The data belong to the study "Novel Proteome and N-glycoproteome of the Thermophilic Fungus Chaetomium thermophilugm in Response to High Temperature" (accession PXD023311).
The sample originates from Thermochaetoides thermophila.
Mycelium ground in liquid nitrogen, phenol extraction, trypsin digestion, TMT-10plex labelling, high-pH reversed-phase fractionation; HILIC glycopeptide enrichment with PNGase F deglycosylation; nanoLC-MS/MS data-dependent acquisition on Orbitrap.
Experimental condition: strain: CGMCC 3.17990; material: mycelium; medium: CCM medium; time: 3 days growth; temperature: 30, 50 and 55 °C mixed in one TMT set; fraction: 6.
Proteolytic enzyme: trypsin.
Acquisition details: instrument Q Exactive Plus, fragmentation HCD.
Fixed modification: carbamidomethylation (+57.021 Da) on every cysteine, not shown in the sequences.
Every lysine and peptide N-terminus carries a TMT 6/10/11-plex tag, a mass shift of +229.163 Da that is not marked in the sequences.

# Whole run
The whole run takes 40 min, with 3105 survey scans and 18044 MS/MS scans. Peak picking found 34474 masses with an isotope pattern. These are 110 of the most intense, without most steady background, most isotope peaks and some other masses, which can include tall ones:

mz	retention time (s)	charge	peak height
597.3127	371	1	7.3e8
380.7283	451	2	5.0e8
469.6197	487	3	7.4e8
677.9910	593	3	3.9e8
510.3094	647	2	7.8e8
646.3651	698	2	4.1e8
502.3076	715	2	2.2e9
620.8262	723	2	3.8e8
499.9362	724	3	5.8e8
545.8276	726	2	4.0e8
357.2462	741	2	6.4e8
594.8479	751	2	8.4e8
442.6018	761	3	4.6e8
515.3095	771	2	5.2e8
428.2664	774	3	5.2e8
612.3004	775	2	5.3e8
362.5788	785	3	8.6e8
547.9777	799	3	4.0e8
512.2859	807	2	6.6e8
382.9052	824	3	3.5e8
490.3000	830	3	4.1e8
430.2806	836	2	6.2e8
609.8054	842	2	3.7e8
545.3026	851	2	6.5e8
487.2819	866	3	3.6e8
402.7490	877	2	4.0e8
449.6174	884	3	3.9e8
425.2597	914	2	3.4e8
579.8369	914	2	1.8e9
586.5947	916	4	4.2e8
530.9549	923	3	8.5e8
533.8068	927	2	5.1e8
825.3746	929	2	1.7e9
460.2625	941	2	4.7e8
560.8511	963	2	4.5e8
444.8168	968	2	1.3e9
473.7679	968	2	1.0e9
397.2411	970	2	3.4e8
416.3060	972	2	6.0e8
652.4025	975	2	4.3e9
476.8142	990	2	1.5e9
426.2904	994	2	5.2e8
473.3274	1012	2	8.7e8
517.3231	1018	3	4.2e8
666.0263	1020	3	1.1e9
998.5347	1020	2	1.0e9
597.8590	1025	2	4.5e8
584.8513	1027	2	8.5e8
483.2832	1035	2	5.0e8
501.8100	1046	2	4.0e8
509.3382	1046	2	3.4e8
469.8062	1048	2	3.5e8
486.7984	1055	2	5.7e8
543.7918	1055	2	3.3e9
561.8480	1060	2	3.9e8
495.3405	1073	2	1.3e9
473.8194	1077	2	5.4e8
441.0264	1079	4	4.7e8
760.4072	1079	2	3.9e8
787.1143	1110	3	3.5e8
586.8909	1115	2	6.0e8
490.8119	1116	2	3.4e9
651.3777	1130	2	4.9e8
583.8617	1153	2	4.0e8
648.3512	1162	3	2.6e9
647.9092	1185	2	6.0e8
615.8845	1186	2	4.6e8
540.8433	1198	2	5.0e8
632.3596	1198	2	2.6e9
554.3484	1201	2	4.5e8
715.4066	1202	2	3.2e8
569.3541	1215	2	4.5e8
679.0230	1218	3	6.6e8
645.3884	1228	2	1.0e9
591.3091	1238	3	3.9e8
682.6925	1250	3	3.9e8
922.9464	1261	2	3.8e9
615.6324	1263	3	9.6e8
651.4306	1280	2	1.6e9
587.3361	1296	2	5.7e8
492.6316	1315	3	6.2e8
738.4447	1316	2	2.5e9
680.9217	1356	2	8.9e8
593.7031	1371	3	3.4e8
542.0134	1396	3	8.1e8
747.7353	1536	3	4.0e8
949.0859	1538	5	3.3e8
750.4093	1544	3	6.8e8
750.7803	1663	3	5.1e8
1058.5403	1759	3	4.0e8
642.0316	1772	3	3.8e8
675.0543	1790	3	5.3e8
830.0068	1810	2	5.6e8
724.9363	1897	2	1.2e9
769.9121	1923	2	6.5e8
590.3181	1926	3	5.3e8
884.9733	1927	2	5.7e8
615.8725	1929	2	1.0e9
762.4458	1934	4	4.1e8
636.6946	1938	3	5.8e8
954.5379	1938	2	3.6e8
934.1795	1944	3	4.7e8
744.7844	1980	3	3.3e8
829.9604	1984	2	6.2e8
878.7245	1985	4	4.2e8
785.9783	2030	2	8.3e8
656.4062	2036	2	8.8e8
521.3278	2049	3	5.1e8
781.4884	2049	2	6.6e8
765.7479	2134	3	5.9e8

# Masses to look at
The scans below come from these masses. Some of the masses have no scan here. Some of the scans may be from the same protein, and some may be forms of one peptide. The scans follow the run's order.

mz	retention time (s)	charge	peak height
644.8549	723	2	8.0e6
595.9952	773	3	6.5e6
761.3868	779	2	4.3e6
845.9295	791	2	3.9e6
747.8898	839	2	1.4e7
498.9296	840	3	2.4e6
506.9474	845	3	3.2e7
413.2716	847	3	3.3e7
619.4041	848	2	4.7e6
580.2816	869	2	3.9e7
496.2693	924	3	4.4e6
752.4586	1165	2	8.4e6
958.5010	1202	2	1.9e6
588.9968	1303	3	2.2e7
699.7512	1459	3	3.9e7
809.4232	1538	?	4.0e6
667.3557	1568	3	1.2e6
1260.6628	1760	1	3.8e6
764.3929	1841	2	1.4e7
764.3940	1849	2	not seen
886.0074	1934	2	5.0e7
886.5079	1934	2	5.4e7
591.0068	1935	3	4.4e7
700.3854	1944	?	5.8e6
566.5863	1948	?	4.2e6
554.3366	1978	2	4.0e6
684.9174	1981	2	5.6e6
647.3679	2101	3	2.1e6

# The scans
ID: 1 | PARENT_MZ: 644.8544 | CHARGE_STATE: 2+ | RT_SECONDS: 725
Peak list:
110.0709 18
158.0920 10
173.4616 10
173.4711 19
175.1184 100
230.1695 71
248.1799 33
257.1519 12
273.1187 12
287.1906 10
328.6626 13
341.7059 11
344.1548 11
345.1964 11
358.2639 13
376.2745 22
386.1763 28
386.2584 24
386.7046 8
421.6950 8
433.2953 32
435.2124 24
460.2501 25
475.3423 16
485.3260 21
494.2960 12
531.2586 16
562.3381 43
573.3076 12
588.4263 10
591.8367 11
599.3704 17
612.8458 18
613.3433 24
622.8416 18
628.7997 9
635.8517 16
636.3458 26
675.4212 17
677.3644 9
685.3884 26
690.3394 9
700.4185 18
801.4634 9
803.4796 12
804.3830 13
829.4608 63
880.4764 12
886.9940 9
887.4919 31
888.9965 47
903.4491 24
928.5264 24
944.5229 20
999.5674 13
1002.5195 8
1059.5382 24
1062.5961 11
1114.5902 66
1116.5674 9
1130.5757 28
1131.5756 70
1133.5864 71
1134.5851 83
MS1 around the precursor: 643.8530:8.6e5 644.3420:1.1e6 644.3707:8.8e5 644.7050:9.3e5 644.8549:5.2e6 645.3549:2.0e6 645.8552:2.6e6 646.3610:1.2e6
Best candidate: GVVNTEVADR
Estimated probability: 99%
Source protein: Putative nicotinamide riboside protein (CTHT_0002230, G0RZA1, Chaetomium thermophilum)
Ion assignments:
158.0920 y1-NH3
175.1184 y1
230.1695 tag ion
273.1187 y2-NH3
287.1906 b1
344.1548 y3-NH3
358.2639 a2
386.2584 b2
460.2501 y4
485.3260 b3
599.3704 b4
635.8517 parent-H2O^2+
636.3458 parent-NH3^2+
690.3394 y6
700.4185 b5
801.4634 a6
804.3830 y7
829.4608 b6
903.4491 y8
928.5264 b7
999.5674 b8
1002.5195 y9
1114.5902 b9

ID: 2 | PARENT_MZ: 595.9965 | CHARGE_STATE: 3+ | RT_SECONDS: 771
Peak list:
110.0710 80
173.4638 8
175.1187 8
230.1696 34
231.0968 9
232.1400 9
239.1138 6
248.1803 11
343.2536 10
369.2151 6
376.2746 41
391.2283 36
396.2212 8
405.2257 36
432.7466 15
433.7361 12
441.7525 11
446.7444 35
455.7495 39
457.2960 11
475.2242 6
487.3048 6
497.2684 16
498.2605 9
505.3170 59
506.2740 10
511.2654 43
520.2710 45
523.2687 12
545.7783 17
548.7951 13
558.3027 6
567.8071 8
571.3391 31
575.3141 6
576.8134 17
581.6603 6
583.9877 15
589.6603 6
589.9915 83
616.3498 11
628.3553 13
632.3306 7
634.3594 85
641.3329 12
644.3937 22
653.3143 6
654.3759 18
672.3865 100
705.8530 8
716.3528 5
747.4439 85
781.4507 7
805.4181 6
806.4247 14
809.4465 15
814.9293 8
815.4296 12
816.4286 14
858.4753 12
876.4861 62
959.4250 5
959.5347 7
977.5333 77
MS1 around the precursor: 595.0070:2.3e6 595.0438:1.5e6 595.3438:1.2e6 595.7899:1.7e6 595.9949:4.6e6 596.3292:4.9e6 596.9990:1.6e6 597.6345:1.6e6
Best candidate: INNTHTELEEK
Estimated probability: 99%
Source protein: Structural maintenance of chromosomes protein (CTHT_0066330, G0SGH3, Chaetomium thermophilum)
Ion assignments:
110.0710 immonium H
230.1696 tag ion
231.0968 internal-TE
239.1138 internal-TH
343.2536 b1
376.2746 y1
396.2212 b5-H2O^2+
405.2257 b5^2+
446.7444 b6-H2O^2+
455.7495 b6^2+
457.2960 b2
487.3048 y2-H2O
505.3170 y2
511.2654 b7-H2O^2+
520.2710 b7^2+
548.7951 y7-H2O^2+
567.8071 b8-H2O^2+
571.3391 b3
576.8134 b8^2+
589.9915 parent-H2O^3+
616.3498 y3-H2O
632.3306 b9-H2O^2+
634.3594 y3
641.3329 b9^2+
644.3937 a4
654.3759 b4-H2O
672.3865 b4
705.8530 b10^2+
747.4439 y4
781.4507 a5
809.4465 b5
858.4753 y5-H2O
876.4861 y5
977.5333 y6

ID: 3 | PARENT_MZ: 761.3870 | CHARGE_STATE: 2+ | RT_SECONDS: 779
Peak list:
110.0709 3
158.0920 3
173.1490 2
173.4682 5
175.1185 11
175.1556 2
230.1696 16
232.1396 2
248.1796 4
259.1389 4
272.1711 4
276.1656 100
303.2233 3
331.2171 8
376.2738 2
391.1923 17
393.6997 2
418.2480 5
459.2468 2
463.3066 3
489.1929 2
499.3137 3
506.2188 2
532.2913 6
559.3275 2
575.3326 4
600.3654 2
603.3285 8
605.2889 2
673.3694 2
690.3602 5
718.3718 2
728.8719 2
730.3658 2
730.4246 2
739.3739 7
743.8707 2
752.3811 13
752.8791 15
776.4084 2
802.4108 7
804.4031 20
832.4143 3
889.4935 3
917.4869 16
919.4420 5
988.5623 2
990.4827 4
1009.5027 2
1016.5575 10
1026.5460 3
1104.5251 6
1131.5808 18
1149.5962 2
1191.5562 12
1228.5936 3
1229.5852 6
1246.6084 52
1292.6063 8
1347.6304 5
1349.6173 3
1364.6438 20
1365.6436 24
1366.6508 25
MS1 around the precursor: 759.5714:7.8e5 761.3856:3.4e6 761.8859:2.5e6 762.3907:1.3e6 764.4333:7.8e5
Best candidate: TSNASNLVDDTR
Estimated probability: 99%
Source protein: Uncharacterized protein (CTHT_0054260, G0SBP0, Chaetomium thermophilum)
Ion assignments:
158.0920 y1-NH3
175.1185 y1
230.1696 tag ion
259.1389 y2-NH3
276.1656 y2
303.2233 a1
331.2171 b1
391.1923 y3
418.2480 b2
489.1929 y4-NH3
506.2188 y4
532.2913 b3
575.3326 a4
603.3285 b4
605.2889 y5
690.3602 b5
718.3718 y6
752.3811 parent-H2O^2+
752.8791 parent-NH3^2+
776.4084 a6
804.4031 b6
832.4143 y7
889.4935 a7
917.4869 b7
919.4420 y8
988.5623 a8
990.4827 y9
1016.5575 b8
1104.5251 y10
1131.5808 b9
1191.5562 y11
1228.5936 b10-H2O
1229.5852 b10-NH3
1246.6084 b10

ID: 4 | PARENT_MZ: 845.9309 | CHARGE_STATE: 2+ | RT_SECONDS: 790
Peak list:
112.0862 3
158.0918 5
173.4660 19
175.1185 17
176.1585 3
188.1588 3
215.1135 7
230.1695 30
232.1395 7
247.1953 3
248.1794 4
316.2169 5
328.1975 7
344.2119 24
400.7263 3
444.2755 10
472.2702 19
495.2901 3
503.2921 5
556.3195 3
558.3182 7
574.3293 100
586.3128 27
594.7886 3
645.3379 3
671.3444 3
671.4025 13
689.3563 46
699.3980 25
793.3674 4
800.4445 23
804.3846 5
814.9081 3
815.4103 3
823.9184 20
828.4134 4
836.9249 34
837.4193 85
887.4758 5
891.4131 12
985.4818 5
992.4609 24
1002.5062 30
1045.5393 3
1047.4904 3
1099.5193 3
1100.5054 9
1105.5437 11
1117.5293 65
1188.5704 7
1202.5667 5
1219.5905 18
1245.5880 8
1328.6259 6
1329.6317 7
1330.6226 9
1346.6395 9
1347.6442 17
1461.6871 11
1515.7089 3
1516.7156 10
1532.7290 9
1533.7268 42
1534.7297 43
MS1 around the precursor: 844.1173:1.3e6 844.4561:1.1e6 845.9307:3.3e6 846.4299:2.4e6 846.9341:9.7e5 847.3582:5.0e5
Best candidate: NQNLTSDDAGTLGR
Estimated probability: 99%
Source protein: LRR-containing protein second PH domain-containing protein (CTHT_0022870, G0S4H7, Chaetomium thermophilum)
Ion assignments:
112.0862 immonium R-NH3
158.0918 y1-NH3
175.1185 y1
215.1135 y2-NH3
230.1695 tag ion
232.1395 y2
316.2169 a1
328.1975 y3-NH3
344.2119 b1
444.2755 a2
472.2702 b2
503.2921 y5
556.3195 y6-H2O
558.3182 a3
574.3293 y6
586.3128 b3
671.3444 y7-H2O
671.4025 a4
689.3563 y7
699.3980 b4
800.4445 b5
804.3846 y8
836.9249 parent-H2O^2+
837.4193 parent-NH3^2+
887.4758 b6
891.4131 y9
985.4818 b7-NH3
992.4609 y10
1002.5062 b7
1099.5193 b8-H2O
1100.5054 b8-NH3
1105.5437 y11
1117.5293 b8
1188.5704 b9
1202.5667 y12-NH3
1219.5905 y12
1245.5880 b10
1328.6259 b11-H2O
1329.6317 b11-H2O isotope
1330.6226 y13-NH3
1346.6395 b11
1347.6442 y13

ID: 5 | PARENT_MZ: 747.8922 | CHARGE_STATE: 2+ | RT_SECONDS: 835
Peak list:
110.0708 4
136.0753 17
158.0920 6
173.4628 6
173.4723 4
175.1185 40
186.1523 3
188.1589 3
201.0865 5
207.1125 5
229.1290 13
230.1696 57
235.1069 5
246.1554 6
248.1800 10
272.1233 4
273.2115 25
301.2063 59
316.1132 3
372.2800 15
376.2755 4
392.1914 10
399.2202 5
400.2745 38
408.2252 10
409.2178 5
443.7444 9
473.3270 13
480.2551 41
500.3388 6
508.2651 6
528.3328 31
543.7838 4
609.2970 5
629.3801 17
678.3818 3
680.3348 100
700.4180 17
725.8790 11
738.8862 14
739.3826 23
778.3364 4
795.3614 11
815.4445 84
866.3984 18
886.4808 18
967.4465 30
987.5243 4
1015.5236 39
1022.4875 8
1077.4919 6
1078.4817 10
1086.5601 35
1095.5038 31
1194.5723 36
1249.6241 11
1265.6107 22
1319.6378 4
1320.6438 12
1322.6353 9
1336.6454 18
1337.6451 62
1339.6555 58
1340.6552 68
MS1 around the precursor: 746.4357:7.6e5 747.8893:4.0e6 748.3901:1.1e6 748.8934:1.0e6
Best candidate: AVQTADAEAYAR
Estimated probability: 99%
Source protein: GTP-binding protein ypt5 (CTHT_0073810, G0SHY4, Chaetomium thermophilum)
Ion assignments:
136.0753 immonium Y
158.0920 y1-NH3
175.1185 y1
201.0865 internal-AE
207.1125 internal-AY-CO
229.1290 y2-NH3
230.1696 tag ion
235.1069 internal-AY
246.1554 y2
272.1233 internal-AEA
273.2115 a1
301.2063 b1
316.1132 internal-DAE
372.2800 a2
392.1914 y3-NH3
400.2745 b2
409.2178 y3
480.2551 y4
500.3388 a3
528.3328 b3
609.2970 y5
629.3801 b4
680.3348 y6
700.4180 b5
738.8862 parent-H2O^2+
739.3826 parent-NH3^2+
778.3364 y7-NH3
795.3614 y7
815.4445 b6
866.3984 y8
886.4808 b7
967.4465 y9
987.5243 a8
1015.5236 b8
1077.4919 y10-H2O
1078.4817 y10-NH3
1086.5601 b9
1095.5038 y10
1194.5723 y11
1249.6241 b10

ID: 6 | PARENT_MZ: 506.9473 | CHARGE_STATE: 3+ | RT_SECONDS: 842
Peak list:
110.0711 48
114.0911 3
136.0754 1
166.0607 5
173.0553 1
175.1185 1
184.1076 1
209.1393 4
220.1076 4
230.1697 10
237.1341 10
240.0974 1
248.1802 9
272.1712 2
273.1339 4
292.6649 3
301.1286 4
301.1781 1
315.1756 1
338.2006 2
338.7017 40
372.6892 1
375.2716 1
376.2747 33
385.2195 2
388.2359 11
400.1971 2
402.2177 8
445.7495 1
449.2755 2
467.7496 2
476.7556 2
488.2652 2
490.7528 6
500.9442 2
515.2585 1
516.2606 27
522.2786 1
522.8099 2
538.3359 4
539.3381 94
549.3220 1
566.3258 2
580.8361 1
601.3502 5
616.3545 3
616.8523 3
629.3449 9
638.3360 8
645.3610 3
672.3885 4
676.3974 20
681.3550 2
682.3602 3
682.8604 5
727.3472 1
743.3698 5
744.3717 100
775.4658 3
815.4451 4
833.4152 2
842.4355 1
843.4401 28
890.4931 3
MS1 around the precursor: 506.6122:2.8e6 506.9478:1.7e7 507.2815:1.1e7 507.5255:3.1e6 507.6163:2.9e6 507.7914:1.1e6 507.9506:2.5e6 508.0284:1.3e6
Best candidate: GDNIDVHYK
Estimated probability: 99%
Source protein: peptidylprolyl isomerase (CTHT_0068320, G0SH14, Chaetomium thermophilum)
Ion assignments:
110.0711 immonium H
136.0754 immonium Y
209.1393 internal-VH-CO
230.1697 tag ion
237.1341 internal-VH
273.1339 internal-HY-CO
301.1286 internal-HY
338.7017 y3^2+
376.2747 y1
388.2359 y4^2+
400.1971 internal-VHY
402.2177 b2
445.7495 y5^2+
488.2652 a3
490.7528 b7^2+
500.9442 parent-H2O^3+
516.2606 b3
539.3381 y2
601.3502 a4
629.3449 b4
676.3974 y3
727.3472 b5-NH3
744.3717 b5
775.4658 y4
815.4451 a6
843.4401 b6
890.4931 y5

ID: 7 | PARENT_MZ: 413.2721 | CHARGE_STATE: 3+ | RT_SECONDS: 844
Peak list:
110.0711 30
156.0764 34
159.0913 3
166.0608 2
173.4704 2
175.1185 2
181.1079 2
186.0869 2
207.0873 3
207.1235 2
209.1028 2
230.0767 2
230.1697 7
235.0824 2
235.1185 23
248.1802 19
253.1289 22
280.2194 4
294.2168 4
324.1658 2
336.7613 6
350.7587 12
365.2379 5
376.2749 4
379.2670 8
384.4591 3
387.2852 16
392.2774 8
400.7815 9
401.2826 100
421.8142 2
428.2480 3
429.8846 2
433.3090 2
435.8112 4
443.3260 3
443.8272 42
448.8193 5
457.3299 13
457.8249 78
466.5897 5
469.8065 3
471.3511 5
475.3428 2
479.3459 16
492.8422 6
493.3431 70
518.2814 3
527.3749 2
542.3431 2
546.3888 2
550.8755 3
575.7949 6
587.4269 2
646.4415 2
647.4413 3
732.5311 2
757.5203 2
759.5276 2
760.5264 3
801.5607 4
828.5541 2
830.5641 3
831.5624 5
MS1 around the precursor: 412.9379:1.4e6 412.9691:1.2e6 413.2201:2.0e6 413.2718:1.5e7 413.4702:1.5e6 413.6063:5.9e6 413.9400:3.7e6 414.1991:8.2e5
Best candidate: KLTIAPH
Estimated probability: 98%
Source protein: peptidylprolyl isomerase (CTHT_0068320, G0SH14, Chaetomium thermophilum)
Ion assignments:
110.0711 immonium H
156.0764 y1
230.1697 tag ion
235.1185 y2-H2O
253.1289 y2
294.2168 b1^2+
324.1658 y3
350.7587 b2^2+
392.2774 b3-H2O^2+
401.2826 b3^2+
448.8193 b4-H2O^2+
457.8249 b4^2+
493.3431 b5^2+
587.4269 b1
801.5607 b3

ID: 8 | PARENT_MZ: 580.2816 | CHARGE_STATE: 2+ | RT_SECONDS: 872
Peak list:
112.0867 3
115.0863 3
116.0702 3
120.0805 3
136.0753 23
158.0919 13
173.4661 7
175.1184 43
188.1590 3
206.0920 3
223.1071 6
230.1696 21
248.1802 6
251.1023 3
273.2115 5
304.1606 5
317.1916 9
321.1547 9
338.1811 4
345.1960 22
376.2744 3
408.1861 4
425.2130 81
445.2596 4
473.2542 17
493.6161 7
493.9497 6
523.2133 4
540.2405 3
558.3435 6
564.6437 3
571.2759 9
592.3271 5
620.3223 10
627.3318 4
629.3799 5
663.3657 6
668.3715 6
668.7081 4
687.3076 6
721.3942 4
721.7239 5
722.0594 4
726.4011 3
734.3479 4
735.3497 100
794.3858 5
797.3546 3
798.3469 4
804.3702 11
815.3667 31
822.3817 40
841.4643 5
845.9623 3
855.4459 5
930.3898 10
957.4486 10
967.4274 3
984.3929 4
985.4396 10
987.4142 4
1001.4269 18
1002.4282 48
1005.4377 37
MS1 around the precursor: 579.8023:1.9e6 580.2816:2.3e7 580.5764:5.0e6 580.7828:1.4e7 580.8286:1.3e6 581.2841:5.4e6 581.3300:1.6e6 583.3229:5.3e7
Best candidate: DQFDSYR
Estimated probability: 99%
Source protein: GTP-binding protein ypt5 (CTHT_0073810, G0SHY4, Chaetomium thermophilum)
Ion assignments:
112.0867 immonium R-NH3
120.0805 immonium F
136.0753 immonium Y
158.0919 y1-NH3
175.1184 y1
223.1071 internal-SY-CO
230.1696 tag ion
251.1023 internal-SY
321.1547 y2-NH3
338.1811 y2
345.1960 b1
408.1861 y6^2+
425.2130 y3
445.2596 a2
473.2542 b2
523.2133 y4-NH3
540.2405 y4
571.2759 parent-H2O^2+
592.3271 a3
620.3223 b3
687.3076 y5
735.3497 b4
794.3858 a5
797.3546 y6-H2O
798.3469 y6-NH3
804.3702 b5-H2O
815.3667 y6
822.3817 b5
957.4486 a6
967.4274 b6-H2O
985.4396 b6

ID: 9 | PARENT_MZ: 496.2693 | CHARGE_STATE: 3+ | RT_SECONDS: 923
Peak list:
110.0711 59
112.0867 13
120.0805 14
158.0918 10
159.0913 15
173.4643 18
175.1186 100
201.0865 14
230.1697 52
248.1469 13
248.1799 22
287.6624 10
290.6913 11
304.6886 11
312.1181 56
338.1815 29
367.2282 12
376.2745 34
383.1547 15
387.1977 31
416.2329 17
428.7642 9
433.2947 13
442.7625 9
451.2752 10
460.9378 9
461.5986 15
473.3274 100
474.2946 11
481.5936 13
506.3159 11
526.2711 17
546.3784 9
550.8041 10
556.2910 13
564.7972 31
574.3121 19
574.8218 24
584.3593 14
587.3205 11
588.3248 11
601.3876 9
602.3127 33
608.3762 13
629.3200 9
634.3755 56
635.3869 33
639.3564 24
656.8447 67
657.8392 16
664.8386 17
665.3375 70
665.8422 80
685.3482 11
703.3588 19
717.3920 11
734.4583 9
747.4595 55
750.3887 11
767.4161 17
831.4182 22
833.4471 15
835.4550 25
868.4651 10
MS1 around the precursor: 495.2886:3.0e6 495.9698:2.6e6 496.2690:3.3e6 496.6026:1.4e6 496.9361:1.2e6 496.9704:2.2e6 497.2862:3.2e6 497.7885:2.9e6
Best candidate: EGWTQIRPDR
Estimated probability: 99%
Source protein: DUF7624 domain-containing protein (CTHT_0058270, G0SCS6, Chaetomium thermophilum)
Ion assignments:
112.0867 immonium R-NH3
158.0918 y1-NH3
159.0913 immonium W
175.1186 y1
230.1697 tag ion
387.1977 y3
416.2329 b2
526.2711 y4-NH3
550.8041 b7^2+
564.7972 y9^2+
574.3121 a3
602.3127 b3
639.3564 y5-NH3
656.8447 b9^2+
685.3482 b4-H2O
703.3588 b4
767.4161 y6-NH3
831.4182 b5
868.4651 y7-NH3

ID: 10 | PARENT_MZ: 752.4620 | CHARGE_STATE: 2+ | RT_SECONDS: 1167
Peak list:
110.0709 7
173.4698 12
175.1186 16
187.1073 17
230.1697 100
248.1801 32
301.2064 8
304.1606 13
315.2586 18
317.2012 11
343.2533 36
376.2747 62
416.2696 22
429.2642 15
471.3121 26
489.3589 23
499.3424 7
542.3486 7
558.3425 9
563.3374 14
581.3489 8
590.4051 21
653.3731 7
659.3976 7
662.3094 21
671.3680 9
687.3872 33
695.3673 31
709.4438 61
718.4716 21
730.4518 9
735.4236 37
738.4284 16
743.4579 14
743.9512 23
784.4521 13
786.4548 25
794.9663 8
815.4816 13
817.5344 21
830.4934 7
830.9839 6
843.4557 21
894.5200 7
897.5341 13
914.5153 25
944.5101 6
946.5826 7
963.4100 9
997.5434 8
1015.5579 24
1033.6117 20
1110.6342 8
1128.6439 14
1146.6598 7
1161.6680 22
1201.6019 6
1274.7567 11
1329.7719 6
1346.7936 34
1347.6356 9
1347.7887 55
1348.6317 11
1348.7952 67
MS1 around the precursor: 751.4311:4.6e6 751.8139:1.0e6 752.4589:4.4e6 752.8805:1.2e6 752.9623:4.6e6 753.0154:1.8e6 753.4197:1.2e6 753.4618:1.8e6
Best candidate: LQSEVQTIK
Estimated probability: 99%
Source protein: Structural maintenance of chromosomes protein (CTHT_0066330, G0SGH3, Chaetomium thermophilum)
Ion assignments:
230.1697 tag ion
315.2586 a1
343.2533 b1
376.2747 y1
471.3121 b2
489.3589 y2
558.3425 b3
590.4051 y3
687.3872 b4
718.4716 y4
743.4579 parent-H2O^2+
743.9512 parent-NH3^2+
786.4548 b5
817.5344 y5
914.5153 b6
946.5826 y6
997.5434 b7-H2O
1015.5579 b7
1033.6117 y7
1110.6342 b8-H2O
1128.6439 b8
1161.6680 y8

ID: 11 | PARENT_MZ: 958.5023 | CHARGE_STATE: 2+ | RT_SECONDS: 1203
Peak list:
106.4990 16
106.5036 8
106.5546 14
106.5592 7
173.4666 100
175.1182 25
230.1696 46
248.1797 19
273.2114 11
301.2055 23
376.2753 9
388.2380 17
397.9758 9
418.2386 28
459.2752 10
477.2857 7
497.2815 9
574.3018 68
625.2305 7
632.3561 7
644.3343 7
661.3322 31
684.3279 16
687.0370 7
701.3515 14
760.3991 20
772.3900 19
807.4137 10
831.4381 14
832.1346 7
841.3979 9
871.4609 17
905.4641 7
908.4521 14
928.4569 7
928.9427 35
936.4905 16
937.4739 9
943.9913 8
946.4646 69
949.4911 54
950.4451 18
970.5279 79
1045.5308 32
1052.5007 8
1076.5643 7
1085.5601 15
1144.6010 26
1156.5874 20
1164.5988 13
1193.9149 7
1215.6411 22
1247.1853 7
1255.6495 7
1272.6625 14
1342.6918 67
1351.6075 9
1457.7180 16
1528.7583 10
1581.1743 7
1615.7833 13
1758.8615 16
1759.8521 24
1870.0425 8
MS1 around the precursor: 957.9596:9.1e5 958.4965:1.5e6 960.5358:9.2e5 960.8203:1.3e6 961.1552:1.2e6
Best candidate: ASADSVADVVAGPEGSVR
Estimated probability: 99%
Source protein: Uncharacterized protein (CTHT_0054260, G0SBP0, Chaetomium thermophilum)
Ion assignments:
175.1182 y1
230.1696 tag ion
273.2114 a1
301.2055 b1
388.2380 b2
418.2386 y4
459.2752 b3
574.3018 b4
644.3343 y6
661.3322 b5
684.3279 y7-NH3
701.3515 y7
760.3991 b6
772.3900 y8
831.4381 b7
871.4609 y9
928.4569 b8-H2O
946.4646 b8
949.4911 parent-H2O^2+
970.5279 y10
1045.5308 b9
1085.5601 y11
1144.6010 b10
1156.5874 y12
1215.6411 b11
1255.6495 y13
1272.6625 b12
1342.6918 y14
1457.7180 y15
1528.7583 y16
1615.7833 y17

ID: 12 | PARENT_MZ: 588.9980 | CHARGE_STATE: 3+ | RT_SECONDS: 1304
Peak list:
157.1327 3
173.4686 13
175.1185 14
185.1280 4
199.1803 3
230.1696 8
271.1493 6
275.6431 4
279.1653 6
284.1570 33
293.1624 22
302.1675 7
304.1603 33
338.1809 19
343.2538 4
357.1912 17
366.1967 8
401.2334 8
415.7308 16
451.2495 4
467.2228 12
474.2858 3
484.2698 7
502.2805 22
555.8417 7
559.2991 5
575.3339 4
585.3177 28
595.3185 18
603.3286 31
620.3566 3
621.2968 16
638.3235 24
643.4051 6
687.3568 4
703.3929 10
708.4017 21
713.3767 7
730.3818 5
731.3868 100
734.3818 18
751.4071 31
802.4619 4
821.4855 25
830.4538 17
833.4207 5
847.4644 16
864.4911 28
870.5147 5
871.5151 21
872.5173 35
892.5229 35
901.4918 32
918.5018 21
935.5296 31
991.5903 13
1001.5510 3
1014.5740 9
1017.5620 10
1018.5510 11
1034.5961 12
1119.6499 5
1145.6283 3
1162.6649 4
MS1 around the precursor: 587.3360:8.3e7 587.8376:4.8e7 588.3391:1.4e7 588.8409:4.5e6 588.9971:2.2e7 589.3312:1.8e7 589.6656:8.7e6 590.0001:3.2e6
Best candidate: unidentified

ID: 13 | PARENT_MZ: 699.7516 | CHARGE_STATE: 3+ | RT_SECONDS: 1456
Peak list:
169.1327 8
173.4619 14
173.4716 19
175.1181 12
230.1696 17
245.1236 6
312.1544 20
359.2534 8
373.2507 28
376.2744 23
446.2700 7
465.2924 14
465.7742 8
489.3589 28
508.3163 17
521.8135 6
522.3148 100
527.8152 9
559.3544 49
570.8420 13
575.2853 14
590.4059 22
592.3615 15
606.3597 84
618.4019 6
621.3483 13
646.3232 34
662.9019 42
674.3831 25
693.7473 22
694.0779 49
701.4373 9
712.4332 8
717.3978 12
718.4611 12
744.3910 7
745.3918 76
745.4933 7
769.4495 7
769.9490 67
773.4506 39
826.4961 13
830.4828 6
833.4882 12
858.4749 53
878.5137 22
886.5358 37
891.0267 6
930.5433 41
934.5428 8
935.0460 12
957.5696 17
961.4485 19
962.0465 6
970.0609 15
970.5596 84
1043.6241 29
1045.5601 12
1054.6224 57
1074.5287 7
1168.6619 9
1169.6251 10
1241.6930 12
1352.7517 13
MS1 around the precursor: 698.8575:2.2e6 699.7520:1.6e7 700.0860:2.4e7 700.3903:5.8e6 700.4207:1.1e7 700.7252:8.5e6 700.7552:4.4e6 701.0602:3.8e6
Best candidate: SKAPSNPALVDLIASR
Estimated probability: 99%
Source protein: ATP phosphoribosyltransferase (CTHT_0059680, G0SET9, Chaetomium thermophilum)
Ion assignments:
175.1181 y1
230.1696 tag ion
245.1236 y2-NH3
373.2507 b3^2+
446.2700 y4
465.2924 b5^2+
522.3148 b6^2+
527.8152 y10^2+
559.3544 y5
570.8420 b7^2+
606.3597 b8^2+
662.9019 b9^2+
674.3831 y6
693.7473 parent-H2O^3+
694.0779 parent-NH3^3+
712.4332 b10^2+
745.4933 b3
769.9490 b11^2+
773.4506 y7
826.4961 b12^2+
886.5358 y8
891.0267 y15^2+
957.5696 y9
1043.6241 b6
1054.6224 y10
1168.6619 y11
1352.7517 y13
Probable second peptide in the scan: ETDAVIPVDPDQTLK (3+), giving y1 376.2744, y2 489.3589, b3 575.2853, y3 590.4059, b4 646.3232, y4 718.4611, b5 745.3918, y5 833.4882, b6 858.4749, y6 930.5433, b9 1169.6251, y9 1241.6930

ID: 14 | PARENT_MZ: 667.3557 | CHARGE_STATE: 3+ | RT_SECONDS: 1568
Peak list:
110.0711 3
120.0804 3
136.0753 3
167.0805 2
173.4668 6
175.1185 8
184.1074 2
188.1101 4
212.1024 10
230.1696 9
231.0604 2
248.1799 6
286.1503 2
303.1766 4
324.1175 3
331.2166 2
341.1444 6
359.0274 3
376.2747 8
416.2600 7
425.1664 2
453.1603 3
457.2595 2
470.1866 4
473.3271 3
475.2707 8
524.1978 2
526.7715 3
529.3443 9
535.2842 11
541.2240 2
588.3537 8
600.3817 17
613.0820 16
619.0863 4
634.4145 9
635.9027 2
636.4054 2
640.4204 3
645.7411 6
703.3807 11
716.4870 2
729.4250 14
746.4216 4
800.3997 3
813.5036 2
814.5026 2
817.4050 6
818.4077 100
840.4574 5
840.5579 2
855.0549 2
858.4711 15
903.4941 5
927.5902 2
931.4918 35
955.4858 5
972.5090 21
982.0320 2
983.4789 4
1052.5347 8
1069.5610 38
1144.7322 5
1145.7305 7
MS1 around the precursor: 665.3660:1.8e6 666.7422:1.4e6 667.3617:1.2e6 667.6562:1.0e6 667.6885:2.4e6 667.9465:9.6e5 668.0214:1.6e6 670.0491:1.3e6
Best candidate: TGSLDDLPNEEALLQR
Estimated probability: 99%
Source protein: Structural maintenance of chromosomes protein (CTHT_0066330, G0SGH3, Chaetomium thermophilum)
Ion assignments:
175.1185 y1
184.1074 internal-PN-CO
212.1024 internal-PN
230.1696 tag ion
231.0604 internal-DD
286.1503 y2-NH3
303.1766 y2
331.2166 b1
341.1444 internal-PNE
416.2600 y3
457.2595 b3-H2O
470.1866 internal-PNEE
475.2707 b3
526.7715 y9-NH3^2+
529.3443 y4
535.2842 y9^2+
541.2240 internal-PNEEA
588.3537 b4
600.3817 y5
703.3807 b5
729.4250 y6
800.3997 b6-H2O
818.4077 b6
840.4574 y7-H2O
858.4711 y7
903.4941 a7
931.4918 b7
955.4858 y8-NH3
972.5090 y8
1052.5347 y9-NH3
1069.5610 y9

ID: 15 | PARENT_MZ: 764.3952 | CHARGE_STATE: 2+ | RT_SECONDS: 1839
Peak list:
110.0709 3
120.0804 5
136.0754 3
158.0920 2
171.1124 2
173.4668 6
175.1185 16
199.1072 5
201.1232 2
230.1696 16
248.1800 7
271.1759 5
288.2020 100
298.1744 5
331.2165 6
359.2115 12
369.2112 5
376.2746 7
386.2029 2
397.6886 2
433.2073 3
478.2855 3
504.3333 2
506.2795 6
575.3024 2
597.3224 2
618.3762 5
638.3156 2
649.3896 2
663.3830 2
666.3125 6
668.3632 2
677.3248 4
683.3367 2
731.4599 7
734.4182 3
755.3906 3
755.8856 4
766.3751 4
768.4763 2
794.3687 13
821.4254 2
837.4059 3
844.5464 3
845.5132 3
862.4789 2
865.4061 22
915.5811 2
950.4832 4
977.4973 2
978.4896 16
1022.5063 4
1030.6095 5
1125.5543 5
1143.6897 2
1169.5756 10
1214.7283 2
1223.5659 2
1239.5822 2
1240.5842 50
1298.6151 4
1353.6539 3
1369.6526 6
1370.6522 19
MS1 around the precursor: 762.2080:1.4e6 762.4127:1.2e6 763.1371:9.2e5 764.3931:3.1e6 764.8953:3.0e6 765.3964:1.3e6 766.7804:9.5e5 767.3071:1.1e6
Best candidate: EFCQALFDIR
Estimated probability: 99%
Source protein: DUF7624 domain-containing protein (CTHT_0058270, G0SCS6, Chaetomium thermophilum)
Ion assignments:
120.0804 immonium F
158.0920 y1-NH3
175.1185 y1
230.1696 tag ion
271.1759 y2-NH3
288.2020 y2
331.2165 a1
359.2115 b1
386.2029 y3-NH3
478.2855 a2
506.2795 b2
638.3156 a3
663.3830 y5
666.3125 b3
734.4182 y6
755.3906 parent-H2O^2+
755.8856 parent-NH3^2+
766.3751 a4
794.3687 b4
837.4059 a5
862.4789 y7
865.4061 b5
978.4896 b6
1022.5063 y8
1125.5543 b7
1169.5756 y9
1223.5659 b8-NH3
1240.5842 b8

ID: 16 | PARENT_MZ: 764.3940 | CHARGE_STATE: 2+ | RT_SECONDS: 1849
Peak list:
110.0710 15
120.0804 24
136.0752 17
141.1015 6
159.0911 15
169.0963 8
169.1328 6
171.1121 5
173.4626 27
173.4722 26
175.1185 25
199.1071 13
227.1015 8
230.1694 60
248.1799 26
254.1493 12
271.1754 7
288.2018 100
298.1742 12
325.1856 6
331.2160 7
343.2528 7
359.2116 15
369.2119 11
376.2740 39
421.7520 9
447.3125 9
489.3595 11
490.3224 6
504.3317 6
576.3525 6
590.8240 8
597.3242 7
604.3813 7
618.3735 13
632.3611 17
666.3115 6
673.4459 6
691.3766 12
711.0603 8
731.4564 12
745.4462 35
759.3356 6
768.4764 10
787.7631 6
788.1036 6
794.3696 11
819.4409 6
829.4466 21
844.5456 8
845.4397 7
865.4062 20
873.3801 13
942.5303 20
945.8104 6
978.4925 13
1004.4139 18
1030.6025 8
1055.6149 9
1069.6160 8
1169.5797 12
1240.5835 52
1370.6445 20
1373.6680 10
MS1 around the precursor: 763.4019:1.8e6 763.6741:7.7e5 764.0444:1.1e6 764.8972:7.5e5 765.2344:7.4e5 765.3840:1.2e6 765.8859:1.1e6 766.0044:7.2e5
Same precursor as scan 15 and at about the same time. The peaks in common include that scan's b3, b4, b5, b6, b8, y1, y2 and y9.
Best candidate: EFCQALFDIR
Estimated probability: 99%
Source protein: DUF7624 domain-containing protein (CTHT_0058270, G0SCS6, Chaetomium thermophilum)
Ion assignments:
120.0804 immonium F
175.1185 y1
230.1694 tag ion
271.1754 y2-NH3
288.2018 y2
331.2160 a1
359.2116 b1
666.3115 b3
794.3696 b4
865.4062 b5
978.4925 b6
1169.5797 y9
1240.5835 b8

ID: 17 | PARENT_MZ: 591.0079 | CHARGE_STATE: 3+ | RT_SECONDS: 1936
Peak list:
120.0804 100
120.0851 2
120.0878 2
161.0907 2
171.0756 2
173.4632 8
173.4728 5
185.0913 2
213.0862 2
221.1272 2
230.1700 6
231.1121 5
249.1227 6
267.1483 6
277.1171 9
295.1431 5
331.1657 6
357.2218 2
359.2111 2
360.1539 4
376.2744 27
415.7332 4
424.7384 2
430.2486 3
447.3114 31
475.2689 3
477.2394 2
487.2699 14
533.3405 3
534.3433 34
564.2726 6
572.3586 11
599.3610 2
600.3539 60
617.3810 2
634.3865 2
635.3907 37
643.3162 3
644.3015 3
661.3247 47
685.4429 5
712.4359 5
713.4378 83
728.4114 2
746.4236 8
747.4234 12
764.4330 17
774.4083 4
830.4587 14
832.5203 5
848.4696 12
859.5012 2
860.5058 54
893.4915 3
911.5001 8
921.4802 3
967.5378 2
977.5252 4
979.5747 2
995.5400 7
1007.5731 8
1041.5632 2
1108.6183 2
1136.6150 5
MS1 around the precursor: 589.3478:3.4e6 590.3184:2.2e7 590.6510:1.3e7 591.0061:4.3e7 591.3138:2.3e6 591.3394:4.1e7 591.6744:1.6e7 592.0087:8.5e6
Best candidate: EAGLLFFETSAK
Estimated probability: 99%
Source protein: GTP-binding protein ypt5 (CTHT_0073810, G0SHY4, Chaetomium thermophilum)
Ion assignments:
120.0804 immonium F
230.1700 tag ion
249.1227 internal-FE-CO
267.1483 internal-FF-CO
277.1171 internal-FE
295.1431 internal-FF
359.2111 b1
376.2744 y1
430.2486 b2
447.3114 y2
487.2699 b3
534.3433 y3
572.3586 a4
600.3539 b4
617.3810 y4-H2O
635.3907 y4
685.4429 a5
713.4378 b5
746.4236 y5-H2O
764.4330 y5
860.5058 b6
893.4915 y6-H2O
911.5001 y6
979.5747 a7
1007.5731 b7
1136.6150 b8
Probable second peptide in the scan: AEGIFTFLPSSQSR (3+), giving y4 477.2394, y5 564.2726, y6 661.3247, b5 747.4234, y7 774.4083, b6 848.4696, y8 921.4802, b7 995.5400, b8 1108.6183

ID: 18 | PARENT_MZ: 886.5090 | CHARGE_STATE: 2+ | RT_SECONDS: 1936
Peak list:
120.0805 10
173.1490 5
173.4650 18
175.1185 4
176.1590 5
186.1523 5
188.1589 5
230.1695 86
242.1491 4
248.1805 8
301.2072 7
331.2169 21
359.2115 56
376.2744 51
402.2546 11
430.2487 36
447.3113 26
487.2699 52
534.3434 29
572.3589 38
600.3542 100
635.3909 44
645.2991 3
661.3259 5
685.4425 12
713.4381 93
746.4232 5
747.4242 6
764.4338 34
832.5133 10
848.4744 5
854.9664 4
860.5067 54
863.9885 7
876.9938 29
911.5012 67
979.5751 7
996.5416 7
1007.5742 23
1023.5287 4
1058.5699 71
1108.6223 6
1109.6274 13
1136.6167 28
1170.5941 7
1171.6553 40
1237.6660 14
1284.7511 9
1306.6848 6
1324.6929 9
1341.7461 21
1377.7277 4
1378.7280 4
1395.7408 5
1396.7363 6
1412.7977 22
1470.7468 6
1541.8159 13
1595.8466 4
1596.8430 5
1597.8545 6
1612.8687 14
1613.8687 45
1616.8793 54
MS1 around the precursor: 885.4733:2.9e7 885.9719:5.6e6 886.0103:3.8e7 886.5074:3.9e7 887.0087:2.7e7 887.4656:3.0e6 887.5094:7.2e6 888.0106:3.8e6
Best candidate: EAGLLFFETSAK at M+1
Estimated probability: 99%
Source protein: GTP-binding protein ypt5 (CTHT_0073810, G0SHY4, Chaetomium thermophilum)
Ion assignments:
120.0805 immonium F
230.1695 tag ion
242.1491 internal-AGL
331.2169 a1
359.2115 b1
376.2744 y1
402.2546 a2
430.2487 b2
447.3113 y2
487.2699 b3
534.3434 y3
572.3589 a4
600.3542 b4
635.3909 y4
685.4425 a5
713.4381 b5
746.4232 y5-H2O
747.4242 y5-H2O isotope
764.4338 y5
832.5133 a6
860.5067 b6
876.9938 parent-H2O^2+
911.5012 y6
979.5751 a7
1007.5742 b7
1058.5699 y7
1108.6223 a8
1109.6274 a8 isotope
1136.6167 b8
1171.6553 y8
1237.6660 b9
1306.6848 b10-H2O
1324.6929 b10
1377.7277 b11-H2O
1378.7280 b11-H2O isotope
1395.7408 b11
1396.7363 b11 isotope
1412.7977 y11

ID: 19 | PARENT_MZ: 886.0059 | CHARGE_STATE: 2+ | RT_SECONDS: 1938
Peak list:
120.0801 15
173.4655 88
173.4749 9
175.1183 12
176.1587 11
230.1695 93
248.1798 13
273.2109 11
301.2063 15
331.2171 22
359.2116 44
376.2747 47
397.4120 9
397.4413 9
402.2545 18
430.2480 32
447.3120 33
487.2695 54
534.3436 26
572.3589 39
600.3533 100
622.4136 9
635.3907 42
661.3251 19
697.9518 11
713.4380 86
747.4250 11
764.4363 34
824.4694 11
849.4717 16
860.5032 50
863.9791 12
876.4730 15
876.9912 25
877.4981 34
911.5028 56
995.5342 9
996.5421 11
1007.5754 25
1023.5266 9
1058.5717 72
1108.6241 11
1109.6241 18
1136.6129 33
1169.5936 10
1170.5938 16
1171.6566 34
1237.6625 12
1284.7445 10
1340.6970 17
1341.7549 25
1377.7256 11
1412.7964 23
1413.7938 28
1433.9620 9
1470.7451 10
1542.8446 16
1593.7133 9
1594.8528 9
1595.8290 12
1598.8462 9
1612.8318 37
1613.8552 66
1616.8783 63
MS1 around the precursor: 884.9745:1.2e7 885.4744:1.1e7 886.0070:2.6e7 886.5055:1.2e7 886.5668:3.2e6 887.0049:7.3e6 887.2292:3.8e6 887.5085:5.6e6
The same neutral mass as scan 17, in a different charge state and at about the same time. The peaks in common include scan 17's b7, b8, y1, y2, y3, y4, y5 and y6.
Best candidate: EAGLLFFETSAK
Estimated probability: 99%
Source protein: GTP-binding protein ypt5 (CTHT_0073810, G0SHY4, Chaetomium thermophilum)
Ion assignments:
120.0801 immonium F
230.1695 tag ion
331.2171 a1
359.2116 b1
376.2747 y1
402.2545 a2
430.2480 b2
447.3120 y2
487.2695 b3
534.3436 y3
572.3589 a4
600.3533 b4
635.3907 y4
713.4380 b5
764.4363 y5
860.5032 b6
876.9912 parent-H2O^2+
877.4981 parent-NH3^2+
911.5028 y6
1007.5754 b7
1058.5717 y7
1136.6129 b8
1171.6566 y8
1237.6625 b9
1284.7445 y9
1341.7549 y10
1377.7256 b11-H2O
1412.7964 y11
1413.7938 y11 isotope
Probable second peptide in the scan: AEGIFTFLPSSQSR (2+), giving y1 175.1183, y6 661.3251, b5 747.4250, b7 995.5342, b8 1108.6241, y10 1169.5936

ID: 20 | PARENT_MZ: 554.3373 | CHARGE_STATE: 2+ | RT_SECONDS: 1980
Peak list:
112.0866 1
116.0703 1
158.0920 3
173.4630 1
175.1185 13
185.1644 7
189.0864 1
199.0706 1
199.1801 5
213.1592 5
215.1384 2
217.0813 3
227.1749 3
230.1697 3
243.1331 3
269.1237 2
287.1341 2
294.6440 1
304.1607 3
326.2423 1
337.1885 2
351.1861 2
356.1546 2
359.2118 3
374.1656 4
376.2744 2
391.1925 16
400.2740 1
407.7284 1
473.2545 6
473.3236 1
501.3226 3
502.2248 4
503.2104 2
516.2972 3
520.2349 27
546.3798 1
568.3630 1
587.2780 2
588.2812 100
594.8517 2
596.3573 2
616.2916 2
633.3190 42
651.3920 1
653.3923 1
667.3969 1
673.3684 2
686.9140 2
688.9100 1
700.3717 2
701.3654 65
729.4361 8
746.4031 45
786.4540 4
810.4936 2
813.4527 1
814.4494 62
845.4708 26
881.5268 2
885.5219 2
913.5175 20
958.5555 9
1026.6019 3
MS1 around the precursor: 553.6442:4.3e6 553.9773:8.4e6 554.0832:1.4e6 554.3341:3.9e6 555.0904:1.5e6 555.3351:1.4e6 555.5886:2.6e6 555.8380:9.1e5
Best candidate: not identified
Several fragments fit a peptide of similar m/z: ENDILVLLESER (3+), giving y1 175.1185, y2 304.1607, y3 391.1925, b2 473.2545, y4 520.2349, b3 588.2812, y5 633.3190, b4 701.3654, y6 746.4031, b5 814.4494, y7 845.4708, b6 913.5175, y8 958.5555, b7 1026.6019

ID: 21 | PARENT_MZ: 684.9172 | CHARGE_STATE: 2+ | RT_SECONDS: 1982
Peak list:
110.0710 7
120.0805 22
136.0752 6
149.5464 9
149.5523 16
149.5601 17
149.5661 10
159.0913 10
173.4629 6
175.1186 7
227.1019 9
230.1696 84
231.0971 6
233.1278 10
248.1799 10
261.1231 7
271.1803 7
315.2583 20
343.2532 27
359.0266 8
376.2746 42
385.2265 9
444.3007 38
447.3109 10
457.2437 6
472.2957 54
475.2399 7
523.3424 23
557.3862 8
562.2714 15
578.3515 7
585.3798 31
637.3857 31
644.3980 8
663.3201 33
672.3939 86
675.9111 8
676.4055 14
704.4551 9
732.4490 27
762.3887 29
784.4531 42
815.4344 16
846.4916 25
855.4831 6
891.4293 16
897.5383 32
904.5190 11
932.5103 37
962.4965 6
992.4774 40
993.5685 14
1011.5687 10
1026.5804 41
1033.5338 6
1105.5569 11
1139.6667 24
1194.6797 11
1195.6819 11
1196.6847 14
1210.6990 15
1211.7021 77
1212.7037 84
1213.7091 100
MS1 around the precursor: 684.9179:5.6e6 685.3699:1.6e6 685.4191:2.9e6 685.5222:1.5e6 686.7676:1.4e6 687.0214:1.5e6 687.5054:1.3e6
Best candidate: LELFNFK
Estimated probability: 99%
Source protein: Structural maintenance of chromosomes protein (CTHT_0066330, G0SGH3, Chaetomium thermophilum)
Ion assignments:
120.0805 immonium F
230.1696 tag ion
315.2583 a1
343.2532 b1
376.2746 y1
444.3007 a2
472.2957 b2
523.3424 y2
557.3862 a3
585.3798 b3
637.3857 y3
675.9111 parent-H2O^2+
676.4055 parent-NH3^2+
704.4551 a4
732.4490 b4
784.4531 y4
846.4916 b5
897.5383 y5
1026.5804 y6

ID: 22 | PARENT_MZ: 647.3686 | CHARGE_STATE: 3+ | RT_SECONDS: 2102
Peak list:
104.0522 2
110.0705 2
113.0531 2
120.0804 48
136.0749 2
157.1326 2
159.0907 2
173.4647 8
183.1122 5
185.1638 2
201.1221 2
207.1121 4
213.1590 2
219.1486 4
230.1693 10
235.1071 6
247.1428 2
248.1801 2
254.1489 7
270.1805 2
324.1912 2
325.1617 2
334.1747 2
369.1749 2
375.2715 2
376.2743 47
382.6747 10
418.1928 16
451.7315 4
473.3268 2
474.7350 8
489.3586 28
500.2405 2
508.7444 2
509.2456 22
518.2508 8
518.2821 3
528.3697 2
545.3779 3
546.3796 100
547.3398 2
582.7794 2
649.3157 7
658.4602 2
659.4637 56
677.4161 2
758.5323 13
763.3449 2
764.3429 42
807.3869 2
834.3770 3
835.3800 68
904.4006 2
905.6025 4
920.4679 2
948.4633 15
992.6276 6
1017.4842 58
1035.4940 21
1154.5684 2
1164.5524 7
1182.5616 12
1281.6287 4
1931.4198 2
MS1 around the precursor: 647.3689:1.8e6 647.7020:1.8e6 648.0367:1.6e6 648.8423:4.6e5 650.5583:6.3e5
Best candidate: SNSMDAISFVLGIK
Estimated probability: 99%
Source protein: Structural maintenance of chromosomes protein (CTHT_0066330, G0SGH3, Chaetomium thermophilum)
Ion assignments:
104.0522 immonium M
120.0804 immonium F
183.1122 internal-IS-H2O
185.1638 internal-VL-CO
201.1221 internal-IS
207.1121 internal-SF-CO
213.1590 internal-VL
219.1486 internal-FV-CO
230.1693 tag ion
235.1071 internal-SF
247.1428 internal-FV
270.1805 internal-VLG
334.1747 internal-SFV
376.2743 y1
489.3586 y2
528.3697 y3-H2O
546.3796 y3
649.3157 b4
659.4637 y4
758.5323 y5
764.3429 b5
807.3869 a6
835.3800 b6
905.6025 y6
920.4679 a7
948.4633 b7
992.6276 y7
1017.4842 b8-H2O
1035.4940 b8
1154.5684 a9
1164.5524 b9-H2O
1182.5616 b9
1281.6287 b10

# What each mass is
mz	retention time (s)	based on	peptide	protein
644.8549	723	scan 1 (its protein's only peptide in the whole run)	GVVNTEVADR	Putative nicotinamide riboside protein (G0RZA1) (rests on one peptide)
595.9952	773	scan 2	INNTHTELEEK	Structural maintenance of chromosomes protein (G0SGH3)
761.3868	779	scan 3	TSNASNLVDDTR	Uncharacterized protein (G0SBP0)
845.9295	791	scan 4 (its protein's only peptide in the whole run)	NQNLTSDDAGTLGR	LRR-containing protein second PH domain-containing protein (G0S4H7) (rests on one peptide)
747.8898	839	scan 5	AVQTADAEAYAR	GTP-binding protein ypt5 (G0SHY4)
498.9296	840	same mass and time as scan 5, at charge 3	AVQTADAEAYAR	GTP-binding protein ypt5 (G0SHY4)
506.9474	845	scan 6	GDNIDVHYK	peptidylprolyl isomerase (G0SH14)
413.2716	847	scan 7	KLTIAPH	peptidylprolyl isomerase (G0SH14)
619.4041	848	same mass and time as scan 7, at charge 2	KLTIAPH	peptidylprolyl isomerase (G0SH14)
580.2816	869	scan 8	DQFDSYR	GTP-binding protein ypt5 (G0SHY4)
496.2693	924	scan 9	EGWTQIRPDR	DUF7624 domain-containing protein (G0SCS6)
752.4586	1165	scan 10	LQSEVQTIK	Structural maintenance of chromosomes protein (G0SGH3)
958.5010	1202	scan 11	ASADSVADVVAGPEGSVR	Uncharacterized protein (G0SBP0)
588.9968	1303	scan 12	unknown	-
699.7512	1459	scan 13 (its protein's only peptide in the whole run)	SKAPSNPALVDLIASR	ATP phosphoribosyltransferase (G0SET9) (rests on one peptide)
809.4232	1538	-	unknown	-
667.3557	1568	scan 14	TGSLDDLPNEEALLQR	Structural maintenance of chromosomes protein (G0SGH3)
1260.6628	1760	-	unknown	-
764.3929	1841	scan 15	EFCQALFDIR	DUF7624 domain-containing protein (G0SCS6)
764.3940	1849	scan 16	EFCQALFDIR	DUF7624 domain-containing protein (G0SCS6)
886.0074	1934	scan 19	EAGLLFFETSAK	GTP-binding protein ypt5 (G0SHY4)
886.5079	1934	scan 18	EAGLLFFETSAK at M+1	GTP-binding protein ypt5 (G0SHY4)
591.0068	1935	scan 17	EAGLLFFETSAK	GTP-binding protein ypt5 (G0SHY4)
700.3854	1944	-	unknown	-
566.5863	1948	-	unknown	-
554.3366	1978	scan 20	unknown	-
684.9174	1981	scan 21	LELFNFK	Structural maintenance of chromosomes protein (G0SGH3)
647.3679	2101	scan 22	SNSMDAISFVLGIK	Structural maintenance of chromosomes protein (G0SGH3)

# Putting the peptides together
- Scans 2, 10, 14, 21 and 22: 5 peptides of Structural maintenance of chromosomes protein (CTHT_0066330, G0SGH3, Chaetomium thermophilum). These scans cover residues 7-13, 40-53, 462-470, 504-514 and 980-995 of its 1264 residues.
- Scans 3 and 11: 2 peptides of Uncharacterized protein (CTHT_0054260, G0SBP0, Chaetomium thermophilum). These scans cover residues 668-679 and 1409-1426 of its 1922 residues.
- Scans 5, 8, 17, 18 and 19: 3 peptides of GTP-binding protein ypt5 (CTHT_0073810, G0SHY4, Chaetomium thermophilum). These scans cover residues 40-46 and 144-167 of its 219 residues.
- Scans 6 and 7: 2 peptides of peptidylprolyl isomerase (CTHT_0068320, G0SH14, Chaetomium thermophilum). These scans cover residues 26-34 and 80-86 of its 120 residues.
- Scans 9, 15 and 16: 2 peptides of DUF7624 domain-containing protein (CTHT_0058270, G0SCS6, Chaetomium thermophilum). These scans cover residues 312-321 and 429-438 of its 696 residues.